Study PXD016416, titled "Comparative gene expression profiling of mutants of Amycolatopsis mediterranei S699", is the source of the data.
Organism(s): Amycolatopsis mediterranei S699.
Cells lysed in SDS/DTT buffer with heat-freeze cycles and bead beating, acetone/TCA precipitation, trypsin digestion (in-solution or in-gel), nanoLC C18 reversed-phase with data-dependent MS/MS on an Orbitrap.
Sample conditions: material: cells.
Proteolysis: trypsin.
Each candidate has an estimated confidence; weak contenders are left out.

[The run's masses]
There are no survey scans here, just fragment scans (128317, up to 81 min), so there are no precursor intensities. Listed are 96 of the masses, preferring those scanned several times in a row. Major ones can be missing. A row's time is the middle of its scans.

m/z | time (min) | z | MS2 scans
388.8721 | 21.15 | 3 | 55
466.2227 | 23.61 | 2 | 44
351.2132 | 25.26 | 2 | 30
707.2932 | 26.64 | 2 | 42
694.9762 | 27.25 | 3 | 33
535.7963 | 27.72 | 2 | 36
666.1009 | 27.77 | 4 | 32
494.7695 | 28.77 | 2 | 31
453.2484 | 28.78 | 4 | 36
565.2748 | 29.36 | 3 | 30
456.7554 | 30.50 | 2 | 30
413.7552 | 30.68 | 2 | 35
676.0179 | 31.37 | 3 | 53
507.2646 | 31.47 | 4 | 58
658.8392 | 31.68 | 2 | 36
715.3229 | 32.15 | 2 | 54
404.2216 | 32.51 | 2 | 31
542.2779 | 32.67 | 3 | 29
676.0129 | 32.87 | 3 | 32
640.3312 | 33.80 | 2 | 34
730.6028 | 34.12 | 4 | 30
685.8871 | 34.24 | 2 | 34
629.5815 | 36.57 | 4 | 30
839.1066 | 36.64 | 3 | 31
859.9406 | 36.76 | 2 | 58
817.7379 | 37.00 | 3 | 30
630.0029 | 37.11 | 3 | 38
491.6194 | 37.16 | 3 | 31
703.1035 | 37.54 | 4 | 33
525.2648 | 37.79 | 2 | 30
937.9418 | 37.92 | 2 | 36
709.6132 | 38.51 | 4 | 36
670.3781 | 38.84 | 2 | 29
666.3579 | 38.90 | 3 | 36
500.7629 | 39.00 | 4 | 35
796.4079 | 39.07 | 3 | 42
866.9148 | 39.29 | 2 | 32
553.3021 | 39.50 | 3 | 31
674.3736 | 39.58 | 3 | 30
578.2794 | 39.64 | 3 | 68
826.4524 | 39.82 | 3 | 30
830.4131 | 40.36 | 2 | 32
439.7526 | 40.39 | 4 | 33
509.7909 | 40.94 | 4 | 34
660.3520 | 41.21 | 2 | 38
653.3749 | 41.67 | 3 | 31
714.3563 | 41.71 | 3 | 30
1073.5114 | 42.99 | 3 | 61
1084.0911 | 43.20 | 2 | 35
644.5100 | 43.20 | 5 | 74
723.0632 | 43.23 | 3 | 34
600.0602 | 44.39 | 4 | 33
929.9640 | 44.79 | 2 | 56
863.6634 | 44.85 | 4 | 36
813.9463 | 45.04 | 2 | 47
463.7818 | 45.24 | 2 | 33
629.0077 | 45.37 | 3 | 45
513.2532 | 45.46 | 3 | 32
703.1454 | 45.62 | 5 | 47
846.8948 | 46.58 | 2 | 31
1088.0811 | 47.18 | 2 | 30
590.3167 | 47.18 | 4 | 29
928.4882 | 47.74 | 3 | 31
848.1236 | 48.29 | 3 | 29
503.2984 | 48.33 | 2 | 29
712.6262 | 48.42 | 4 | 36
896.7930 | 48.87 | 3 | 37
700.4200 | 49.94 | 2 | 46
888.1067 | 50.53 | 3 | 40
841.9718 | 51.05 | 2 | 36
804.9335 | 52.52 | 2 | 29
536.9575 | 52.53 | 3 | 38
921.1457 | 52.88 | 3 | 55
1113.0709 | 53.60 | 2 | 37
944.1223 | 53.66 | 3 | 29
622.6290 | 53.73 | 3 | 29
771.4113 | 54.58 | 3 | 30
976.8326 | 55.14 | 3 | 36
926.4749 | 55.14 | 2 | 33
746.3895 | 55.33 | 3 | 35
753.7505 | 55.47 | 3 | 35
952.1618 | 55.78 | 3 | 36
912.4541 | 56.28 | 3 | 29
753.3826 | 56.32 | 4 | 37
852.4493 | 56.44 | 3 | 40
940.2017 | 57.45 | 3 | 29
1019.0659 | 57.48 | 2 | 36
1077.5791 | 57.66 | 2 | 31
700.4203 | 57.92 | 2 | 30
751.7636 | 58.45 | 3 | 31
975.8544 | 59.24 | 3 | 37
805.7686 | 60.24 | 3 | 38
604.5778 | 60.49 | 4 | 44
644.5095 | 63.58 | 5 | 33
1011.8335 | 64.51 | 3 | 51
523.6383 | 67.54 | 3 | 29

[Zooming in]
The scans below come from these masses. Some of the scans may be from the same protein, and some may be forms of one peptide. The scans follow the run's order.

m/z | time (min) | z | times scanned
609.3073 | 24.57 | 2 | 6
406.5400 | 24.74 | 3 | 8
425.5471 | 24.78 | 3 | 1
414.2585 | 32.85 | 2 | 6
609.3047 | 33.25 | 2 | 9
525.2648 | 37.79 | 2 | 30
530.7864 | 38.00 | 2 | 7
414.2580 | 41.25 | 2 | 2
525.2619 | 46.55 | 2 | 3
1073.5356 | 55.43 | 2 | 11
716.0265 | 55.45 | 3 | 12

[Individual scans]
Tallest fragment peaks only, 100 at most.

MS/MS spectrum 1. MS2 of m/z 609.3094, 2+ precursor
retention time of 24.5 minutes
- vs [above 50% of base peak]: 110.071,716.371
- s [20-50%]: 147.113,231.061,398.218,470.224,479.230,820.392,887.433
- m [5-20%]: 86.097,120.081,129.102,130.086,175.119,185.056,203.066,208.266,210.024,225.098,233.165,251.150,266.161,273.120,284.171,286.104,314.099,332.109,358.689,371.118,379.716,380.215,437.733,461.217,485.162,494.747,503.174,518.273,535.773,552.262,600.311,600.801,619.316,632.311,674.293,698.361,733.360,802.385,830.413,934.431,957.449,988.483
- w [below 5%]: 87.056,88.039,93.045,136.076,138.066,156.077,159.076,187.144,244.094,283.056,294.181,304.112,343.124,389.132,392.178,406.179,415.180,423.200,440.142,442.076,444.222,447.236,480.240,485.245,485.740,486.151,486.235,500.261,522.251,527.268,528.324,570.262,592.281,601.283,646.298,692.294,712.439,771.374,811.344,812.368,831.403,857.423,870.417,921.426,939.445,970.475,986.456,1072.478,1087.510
Peaks accounted for: 147.113 -> y1 | 284.171 -> y2 | 447.236 -> y3 | 632.311 -> y5 | 733.360 -> y6 | 820.392 -> y7 | 957.449 -> y8 | 479.230 -> y8 2+ | 535.773 -> y9 2+ | 398.218 -> b3 | 485.245 -> b4 | 771.374 -> b7 | 934.431 -> b8 | 129.102 -> y1-H2O | 130.086 -> y1-NH3 | 266.161 -> y2-H2O | 802.385 -> y7-H2O | 939.445 -> y8-H2O | 470.224 -> y8-H2O 2+ | 233.165 -> a2 | 600.801 -> prec-NH3 2+ | 159.076 -> internal-TG | 225.098 -> internal-HS | 251.150 -> internal-LH | 86.097 -> immonium L/I | 110.071 -> immonium H | 120.081 -> immonium F | 136.076 -> immonium Y
Best match: FLHSTGQYHK (confidence 99%)
Apparently also in the isolation window: DDTGNPTHSFK [z=2] - 231.061 -> b2 | 294.181 -> y2 | 332.109 -> b3 | 389.132 -> b4 | 503.174 -> b5 | 518.273 -> y4 | 619.316 -> y5 | 716.371 -> y6 | 830.413 -> y7 | 887.433 -> y8 | 988.483 -> y9

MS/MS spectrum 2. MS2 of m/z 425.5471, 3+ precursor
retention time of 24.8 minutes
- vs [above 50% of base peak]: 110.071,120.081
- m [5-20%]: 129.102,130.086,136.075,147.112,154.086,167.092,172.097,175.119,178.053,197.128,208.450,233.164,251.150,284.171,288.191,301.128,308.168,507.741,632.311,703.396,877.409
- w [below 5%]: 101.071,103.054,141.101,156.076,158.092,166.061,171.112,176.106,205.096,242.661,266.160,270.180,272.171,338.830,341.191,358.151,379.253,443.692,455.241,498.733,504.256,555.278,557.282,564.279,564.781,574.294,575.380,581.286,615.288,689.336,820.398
Peaks accounted for: 147.112 -> y1 | 341.191 -> y2 | 504.256 -> y3 | 632.311 -> y4 | 689.336 -> y5 | 877.409 -> y7 | 507.741 -> y8 2+ | 338.830 -> y8 3+ | 564.279 -> y9 2+ | 129.102 -> y1-H2O | 130.086 -> y1-NH3 | 615.288 -> y4-NH3 | 498.733 -> y8-H2O 2+ | 555.278 -> y9-H2O 2+ | 233.164 -> a2 | 251.150 -> internal-LH | 358.151 -> internal-YH[Carbamidomethyl] | 101.071 -> immonium Q | 110.071 -> immonium H | 120.081 -> immonium F | 136.075 -> immonium Y | 564.781 -> y9 2+ M+1
Best match: FLHSTGQYH[Carbamidomethyl]K (confidence 40%) or FLH[Carbamidomethyl]STGQYHK (confidence 15%) or another sequence or form (confidence 45%)
Positional isomers that this scan does not fully resolve.

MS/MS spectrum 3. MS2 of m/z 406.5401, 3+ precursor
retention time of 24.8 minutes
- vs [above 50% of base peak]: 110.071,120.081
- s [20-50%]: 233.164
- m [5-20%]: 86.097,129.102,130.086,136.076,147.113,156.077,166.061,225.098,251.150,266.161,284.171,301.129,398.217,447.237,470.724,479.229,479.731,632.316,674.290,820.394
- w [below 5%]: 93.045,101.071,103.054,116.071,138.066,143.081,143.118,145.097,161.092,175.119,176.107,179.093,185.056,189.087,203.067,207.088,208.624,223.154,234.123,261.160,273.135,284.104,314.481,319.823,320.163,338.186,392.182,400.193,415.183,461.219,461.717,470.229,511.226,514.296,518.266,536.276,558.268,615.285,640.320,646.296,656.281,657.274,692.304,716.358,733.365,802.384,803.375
The same neutral mass as scan 1, at another charge and at about the same time. The peaks in common include that scan's b3, y1, y2, y3, y5, y6, y7 and y8 2+.
Peaks accounted for: 147.113 -> y1 | 284.171 -> y2 | 447.237 -> y3 | 632.316 -> y5 | 733.365 -> y6 | 820.394 -> y7 | 479.229 -> y8 2+ | 319.823 -> y8 3+ | 261.160 -> b2 | 398.217 -> b3 | 129.102 -> y1-H2O | 130.086 -> y1-NH3 | 266.161 -> y2-H2O | 558.268 -> y4-NH3 | 615.285 -> y5-NH3 | 802.384 -> y7-H2O | 803.375 -> y7-NH3 | 470.229 -> y8-H2O 2+ | 234.123 -> b4-H2O 2+ | 233.164 -> a2 | 161.092 -> internal-ST-CO | 189.087 -> internal-ST | 207.088 -> internal-HS-H2O | 223.154 -> internal-LH-CO | 225.098 -> internal-HS | 251.150 -> internal-LH | 273.135 -> internal-YH-CO | 301.129 -> internal-YH | 86.097 -> immonium L/I | 101.071 -> immonium Q | 110.071 -> immonium H | 120.081 -> immonium F | 136.076 -> immonium Y | 479.731 -> y8 2+ M+1
Best match: FLHSTGQYHK (confidence 99%)

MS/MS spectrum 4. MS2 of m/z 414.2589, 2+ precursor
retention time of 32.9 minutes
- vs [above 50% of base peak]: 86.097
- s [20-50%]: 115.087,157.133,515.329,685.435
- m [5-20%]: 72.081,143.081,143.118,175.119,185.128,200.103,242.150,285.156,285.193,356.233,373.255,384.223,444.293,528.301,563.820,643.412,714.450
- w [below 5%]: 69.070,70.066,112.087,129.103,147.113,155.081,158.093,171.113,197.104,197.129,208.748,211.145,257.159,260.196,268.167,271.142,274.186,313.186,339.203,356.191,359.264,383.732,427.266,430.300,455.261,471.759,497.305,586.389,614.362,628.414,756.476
Peaks accounted for: 175.119 -> y1 | 274.186 -> y2 | 373.255 -> y3 | 444.293 -> y4 | 515.329 -> y5 | 628.414 -> y6 | 685.435 -> y7 | 756.476 -> y8 | 143.081 -> b2 | 200.103 -> b3 | 313.186 -> b4 | 384.223 -> b5 | 455.261 -> b6 | 158.093 -> y1-NH3 | 257.159 -> y2-NH3 | 356.233 -> y3-NH3 | 427.266 -> y4-NH3 | 115.087 -> a2 | 285.193 -> a4 | 143.118 -> internal-GL-CO | 171.113 -> internal-GL | 72.081 -> immonium V | 86.097 -> immonium L/I | 112.087 -> immonium R-NH3
Best match: AAGLAAVVR (confidence 99%)
Apparently also in the isolation window: LAGGVAVIK [z=2] - 147.113 -> y1 | 185.128 -> b2 | 242.150 -> b3 | 260.196 -> y2 | 359.264 -> y3 | 430.300 -> y4 | 586.389 -> y6 | 643.412 -> y7 | 714.450 -> y8

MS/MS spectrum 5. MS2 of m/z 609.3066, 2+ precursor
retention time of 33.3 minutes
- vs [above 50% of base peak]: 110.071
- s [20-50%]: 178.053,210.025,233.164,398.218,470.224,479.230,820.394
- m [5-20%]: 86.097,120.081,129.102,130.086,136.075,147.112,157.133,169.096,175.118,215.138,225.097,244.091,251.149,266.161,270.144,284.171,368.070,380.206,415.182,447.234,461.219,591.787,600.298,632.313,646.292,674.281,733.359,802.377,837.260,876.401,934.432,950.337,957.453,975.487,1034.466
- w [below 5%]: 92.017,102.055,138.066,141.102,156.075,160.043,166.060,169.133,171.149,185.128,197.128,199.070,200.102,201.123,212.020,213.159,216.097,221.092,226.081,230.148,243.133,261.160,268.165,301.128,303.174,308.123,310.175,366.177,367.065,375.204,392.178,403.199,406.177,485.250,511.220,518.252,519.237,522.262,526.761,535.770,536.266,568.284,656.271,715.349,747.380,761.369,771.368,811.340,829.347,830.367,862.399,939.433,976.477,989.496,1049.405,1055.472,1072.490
Same neutral mass as scan 3, at another charge, but 8 min later. Shared peaks include scan 3's b3, y1, y2, y3, y5, y6, y7 and y8 2+.
Peaks accounted for: 147.112 -> y1 | 284.171 -> y2 | 447.234 -> y3 | 632.313 -> y5 | 733.359 -> y6 | 820.394 -> y7 | 957.453 -> y8 | 479.230 -> y8 2+ | 535.770 -> y9 2+ | 261.160 -> b2 | 398.218 -> b3 | 485.250 -> b4 | 934.432 -> b8 | 129.102 -> y1-H2O | 130.086 -> y1-NH3 | 266.161 -> y2-H2O | 715.349 -> y6-H2O | 802.377 -> y7-H2O | 939.433 -> y8-H2O | 470.224 -> y8-H2O 2+ | 526.761 -> y9-H2O 2+ | 380.206 -> b3-H2O | 568.284 -> b5-H2O | 233.164 -> a2 | 600.298 -> prec-H2O 2+ | 225.097 -> internal-HS | 251.149 -> internal-LH | 301.128 -> internal-YH | 86.097 -> immonium L/I | 110.071 -> immonium H | 120.081 -> immonium F | 136.075 -> immonium Y
Best match: FLHSTGQYHK (confidence 99%)

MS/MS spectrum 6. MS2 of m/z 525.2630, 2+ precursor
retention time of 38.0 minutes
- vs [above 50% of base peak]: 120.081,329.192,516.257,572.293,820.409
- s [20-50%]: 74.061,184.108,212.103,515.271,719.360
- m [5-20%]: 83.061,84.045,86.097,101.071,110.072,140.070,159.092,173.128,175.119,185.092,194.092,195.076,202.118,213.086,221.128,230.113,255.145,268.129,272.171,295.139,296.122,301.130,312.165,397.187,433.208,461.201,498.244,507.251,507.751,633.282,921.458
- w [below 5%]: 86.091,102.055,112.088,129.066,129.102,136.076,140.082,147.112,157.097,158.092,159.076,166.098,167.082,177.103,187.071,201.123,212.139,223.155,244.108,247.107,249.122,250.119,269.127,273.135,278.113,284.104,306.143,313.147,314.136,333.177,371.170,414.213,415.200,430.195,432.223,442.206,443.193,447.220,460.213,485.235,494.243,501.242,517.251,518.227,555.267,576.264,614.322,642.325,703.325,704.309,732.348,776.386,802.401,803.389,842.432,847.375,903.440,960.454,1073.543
Peaks accounted for: 175.119 -> y1 | 272.171 -> y2 | 329.192 -> y3 | 515.271 -> y4 | 572.293 -> y5 | 719.360 -> y6 | 820.409 -> y7 | 921.458 -> y8 | 230.113 -> b2 | 158.092 -> y1-NH3 | 255.145 -> y2-NH3 | 312.165 -> y3-NH3 | 498.244 -> y4-NH3 | 555.267 -> y5-NH3 | 802.401 -> y7-H2O | 803.389 -> y7-NH3 | 903.440 -> y8-H2O | 212.103 -> b2-H2O | 213.086 -> b2-NH3 | 313.147 -> b3-H2O | 314.136 -> b3-NH3 | 461.201 -> b4-NH3 | 518.227 -> b5-NH3 | 703.325 -> b6-H2O | 704.309 -> b6-NH3 | 101.071 -> a1 | 202.118 -> a2 | 516.257 -> prec-H2O 2+ | 221.128 -> internal-TF-CO | 244.108 -> internal-GW | 249.122 -> internal-TF | 301.130 -> internal-GWG | 306.143 -> internal-TFG | 74.061 -> immonium T | 84.045 -> immonium Q-NH3 | 112.088 -> immonium R-NH3 | 120.081 -> immonium F | 159.092 -> immonium W
Best match: QTTFGWGPR (confidence 99%)
Apparently also in the isolation window: TVYHILDVGENGEK [z=3] - 147.112 -> y1 | 201.123 -> b2 | 333.177 -> y3 | 447.220 -> y4 | 501.242 -> b4 | 576.264 -> y5 | 633.282 -> y6 | 732.348 -> y7 | 847.375 -> y8 | 1073.543 -> y10

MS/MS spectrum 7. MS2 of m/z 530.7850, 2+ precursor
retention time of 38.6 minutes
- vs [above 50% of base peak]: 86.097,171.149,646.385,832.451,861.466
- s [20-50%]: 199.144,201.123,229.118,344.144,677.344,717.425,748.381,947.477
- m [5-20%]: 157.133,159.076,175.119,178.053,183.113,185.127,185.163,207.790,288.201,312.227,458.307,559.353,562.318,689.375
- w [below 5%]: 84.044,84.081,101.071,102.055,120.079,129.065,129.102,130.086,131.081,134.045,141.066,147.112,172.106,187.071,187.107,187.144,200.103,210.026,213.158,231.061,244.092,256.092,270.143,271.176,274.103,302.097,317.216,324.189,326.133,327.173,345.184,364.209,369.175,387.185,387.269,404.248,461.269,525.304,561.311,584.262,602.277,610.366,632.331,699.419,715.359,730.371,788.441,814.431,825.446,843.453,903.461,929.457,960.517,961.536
Peaks accounted for: 175.119 -> y1 | 288.201 -> y2 | 387.269 -> y3 | 458.307 -> y4 | 559.353 -> y5 | 646.385 -> y6 | 717.425 -> y7 | 832.451 -> y8 | 947.477 -> y9 | 229.118 -> b2 | 344.144 -> b3 | 271.176 -> y2-NH3 | 699.419 -> y7-H2O | 814.431 -> y8-H2O | 929.457 -> y9-H2O | 326.133 -> b3-H2O | 201.123 -> a2 | 131.081 -> internal-AS-CO | 141.066 -> internal-AS-H2O | 159.076 -> internal-AS | 185.163 -> internal-VL-CO | 187.071 -> internal-DA | 213.158 -> internal-VL | 231.061 -> internal-DD | 256.092 -> internal-DAS-H2O | 274.103 -> internal-DAS | 302.097 -> internal-DDA | 86.097 -> immonium L/I
Best match: LDDASTAVLR (confidence 99%)
Apparently also in the isolation window: VVLADTGSGIK [z=2] - 147.112 -> y1 | 199.144 -> b2 | 312.227 -> b3 | 317.216 -> y3 | 404.248 -> y4 | 461.269 -> y5 | 562.318 -> y6 | 677.344 -> y7 | 748.381 -> y8 | 861.466 -> y9

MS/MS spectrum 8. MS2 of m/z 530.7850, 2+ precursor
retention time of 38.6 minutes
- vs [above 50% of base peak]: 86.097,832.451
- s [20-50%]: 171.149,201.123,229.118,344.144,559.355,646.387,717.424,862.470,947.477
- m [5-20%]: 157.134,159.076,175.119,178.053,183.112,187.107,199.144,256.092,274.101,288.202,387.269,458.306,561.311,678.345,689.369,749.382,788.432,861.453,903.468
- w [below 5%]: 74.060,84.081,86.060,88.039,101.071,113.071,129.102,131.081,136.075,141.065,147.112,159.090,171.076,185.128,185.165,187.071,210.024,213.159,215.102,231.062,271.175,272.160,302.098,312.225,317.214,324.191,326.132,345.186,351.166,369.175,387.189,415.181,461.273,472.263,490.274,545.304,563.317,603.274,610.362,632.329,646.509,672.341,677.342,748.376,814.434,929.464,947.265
The same precursor as scan 7 and at about the same time. The peaks in common include scan 7's y2, y3, y4, y5, y6, y7, y8 and y9.
Peaks accounted for: 175.119 -> y1 | 288.202 -> y2 | 387.269 -> y3 | 458.306 -> y4 | 559.355 -> y5 | 646.387 -> y6 | 717.424 -> y7 | 832.451 -> y8 | 947.477 -> y9 | 229.118 -> b2 | 344.144 -> b3 | 415.181 -> b4 | 271.175 -> y2-NH3 | 814.434 -> y8-H2O | 929.464 -> y9-H2O | 326.132 -> b3-H2O | 201.123 -> a2 | 387.189 -> a4 | 131.081 -> internal-AS-CO | 141.065 -> internal-AS-H2O | 159.076 -> internal-AS | 185.165 -> internal-VL-CO | 187.071 -> internal-DA | 213.159 -> internal-VL | 231.062 -> internal-DD | 256.092 -> internal-DAS-H2O | 272.160 -> internal-TAV | 274.101 -> internal-DAS | 302.098 -> internal-DDA | 74.060 -> immonium T | 86.097 -> immonium L/I | 88.039 -> immonium D
Best match: LDDASTAVLR (confidence 99%)

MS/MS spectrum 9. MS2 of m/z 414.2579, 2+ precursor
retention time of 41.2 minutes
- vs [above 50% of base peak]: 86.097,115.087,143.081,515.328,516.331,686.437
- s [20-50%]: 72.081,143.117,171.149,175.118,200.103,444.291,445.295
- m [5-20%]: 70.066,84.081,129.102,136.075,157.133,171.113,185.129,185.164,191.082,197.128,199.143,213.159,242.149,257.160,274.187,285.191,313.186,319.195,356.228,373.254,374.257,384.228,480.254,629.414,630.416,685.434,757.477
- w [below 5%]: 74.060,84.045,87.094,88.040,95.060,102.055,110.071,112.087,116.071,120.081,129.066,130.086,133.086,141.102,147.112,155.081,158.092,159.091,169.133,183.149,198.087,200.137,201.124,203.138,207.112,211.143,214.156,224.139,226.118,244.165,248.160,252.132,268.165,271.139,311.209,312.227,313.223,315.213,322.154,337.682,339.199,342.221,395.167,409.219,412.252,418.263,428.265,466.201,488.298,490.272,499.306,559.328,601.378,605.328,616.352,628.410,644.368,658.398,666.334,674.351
The same precursor as scan 4, but 8 min later. The peaks in common include scan 4's b4, y1, y2, y3, y4, y5, y6 and y7.
Peaks accounted for: 175.118 -> y1 | 274.187 -> y2 | 373.254 -> y3 | 444.291 -> y4 | 515.328 -> y5 | 628.410 -> y6 | 685.434 -> y7 | 143.081 -> b2 | 200.103 -> b3 | 313.186 -> b4 | 158.092 -> y1-NH3 | 257.160 -> y2-NH3 | 356.228 -> y3-NH3 | 115.087 -> a2 | 285.191 -> a4 | 129.066 -> internal-AG | 143.117 -> internal-GL-CO | 157.133 -> internal-LA-CO | 171.113 -> internal-GL | 185.129 -> internal-LA | 242.149 -> internal-AGL | 72.081 -> immonium V | 86.097 -> immonium L/I | 112.087 -> immonium R-NH3
Best match: AAGLAAVVR (confidence 99%)
Apparently also in the isolation window: VVLVVATK [z=2] - 147.112 -> y1 | 199.143 -> b2 | 248.160 -> y2 | 312.227 -> b3 | 319.195 -> y3 | 418.263 -> y4 | 630.416 -> y6

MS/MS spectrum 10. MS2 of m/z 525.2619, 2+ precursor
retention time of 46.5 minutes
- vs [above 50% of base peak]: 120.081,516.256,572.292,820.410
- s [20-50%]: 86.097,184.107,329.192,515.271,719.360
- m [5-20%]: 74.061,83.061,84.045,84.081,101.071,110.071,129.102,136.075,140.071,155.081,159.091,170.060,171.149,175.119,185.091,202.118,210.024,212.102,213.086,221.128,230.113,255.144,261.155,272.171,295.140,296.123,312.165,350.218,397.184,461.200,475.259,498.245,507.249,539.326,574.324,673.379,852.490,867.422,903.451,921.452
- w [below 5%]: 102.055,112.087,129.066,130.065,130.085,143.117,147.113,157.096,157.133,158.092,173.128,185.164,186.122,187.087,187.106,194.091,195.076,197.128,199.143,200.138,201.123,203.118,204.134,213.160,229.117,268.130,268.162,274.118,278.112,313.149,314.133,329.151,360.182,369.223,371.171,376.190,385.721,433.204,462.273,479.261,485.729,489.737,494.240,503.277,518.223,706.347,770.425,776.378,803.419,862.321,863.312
The same precursor as scan 6, but 9 min later. The peaks in common include that scan's y1, y2, y3, y4, y5, y6, y7 and y8.
Peaks accounted for: 175.119 -> y1 | 272.171 -> y2 | 329.192 -> y3 | 515.271 -> y4 | 572.292 -> y5 | 719.360 -> y6 | 360.182 -> y6 2+ | 820.410 -> y7 | 921.452 -> y8 | 230.113 -> b2 | 158.092 -> y1-NH3 | 255.144 -> y2-NH3 | 312.165 -> y3-NH3 | 498.245 -> y4-NH3 | 903.451 -> y8-H2O | 212.102 -> b2-H2O | 213.086 -> b2-NH3 | 313.149 -> b3-H2O | 314.133 -> b3-NH3 | 461.200 -> b4-NH3 | 518.223 -> b5-NH3 | 101.071 -> a1 | 202.118 -> a2 | 516.256 -> prec-H2O 2+ | 155.081 -> internal-GP | 74.061 -> immonium T | 84.045 -> immonium Q-NH3 | 112.087 -> immonium R-NH3 | 120.081 -> immonium F | 159.091 -> immonium W
Best match: QTTFGWGPR (confidence 99%)

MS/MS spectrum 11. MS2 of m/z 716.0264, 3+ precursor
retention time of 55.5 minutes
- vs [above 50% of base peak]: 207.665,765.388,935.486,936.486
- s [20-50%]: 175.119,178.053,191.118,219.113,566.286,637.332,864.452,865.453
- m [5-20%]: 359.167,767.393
Peaks accounted for: 175.119 -> y1 | 566.286 -> y4 | 637.332 -> y5 | 765.388 -> y6 | 864.452 -> y7 | 935.486 -> y8 | 219.113 -> b2 | 767.393 -> y14-H2O 2+ | 191.118 -> a2 | 865.453 -> y7 M+1
Best match: AFFASAPDAGYIAVQAYLDR (confidence 90%)

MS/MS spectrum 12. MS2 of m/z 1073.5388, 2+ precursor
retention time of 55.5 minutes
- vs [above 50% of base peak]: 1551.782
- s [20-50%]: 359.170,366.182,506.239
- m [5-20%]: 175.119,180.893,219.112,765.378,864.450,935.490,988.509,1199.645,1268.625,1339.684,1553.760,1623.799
Same neutral mass as scan 11, in a different charge state and at about the same time. Recurring here: that scan's b2, y1, y6, y7 and y8.
Peaks accounted for: 175.119 -> y1 | 765.378 -> y6 | 864.450 -> y7 | 935.490 -> y8 | 1339.684 -> y12 | 1551.782 -> y14 | 219.112 -> b2 | 366.182 -> b3 | 506.239 -> b5-H2O
Best match: AFFASAPDAGYIAVQAYLDR (confidence 90%)

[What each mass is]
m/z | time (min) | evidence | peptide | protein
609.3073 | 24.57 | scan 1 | FLHSTGQYHK | Glucose-6-phosphate isomerase (A0A9R0NVF2)
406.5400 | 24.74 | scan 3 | FLHSTGQYHK | Glucose-6-phosphate isomerase (A0A9R0NVF2)
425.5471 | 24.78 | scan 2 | FLHSTGQYH[Carbamidomethyl]K (only a guess) | Glucose-6-phosphate isomerase (A0A9R0NVF2), if the peptide is right
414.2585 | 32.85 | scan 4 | AAGLAAVVR | Glucose-6-phosphate isomerase (A0A9R0NVF2)
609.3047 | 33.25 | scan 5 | FLHSTGQYHK | Glucose-6-phosphate isomerase (A0A9R0NVF2)
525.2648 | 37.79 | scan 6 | QTTFGWGPR | Glucose-6-phosphate isomerase (A0A9R0NVF2)
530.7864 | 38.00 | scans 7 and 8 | LDDASTAVLR | Glucose-6-phosphate isomerase (A0A9R0NVF2)
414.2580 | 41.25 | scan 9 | AAGLAAVVR | Glucose-6-phosphate isomerase (A0A9R0NVF2)
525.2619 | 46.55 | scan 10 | QTTFGWGPR | Glucose-6-phosphate isomerase (A0A9R0NVF2)
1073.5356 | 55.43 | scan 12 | AFFASAPDAGYIAVQAYLDR | Glucose-6-phosphate isomerase (A0A9R0NVF2)
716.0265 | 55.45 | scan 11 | AFFASAPDAGYIAVQAYLDR | Glucose-6-phosphate isomerase (A0A9R0NVF2)

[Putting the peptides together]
- Scans 1, 3, 4, 5, 6, 7, 8, 9, 10, 11 and 12: 5 peptides of Glucose-6-phosphate isomerase (RAM_14265, A0A9R0NVF2). These scans cover residues 409-438, 448-466 and 525-533 of its 540 residues. Scan 2 may belong here too.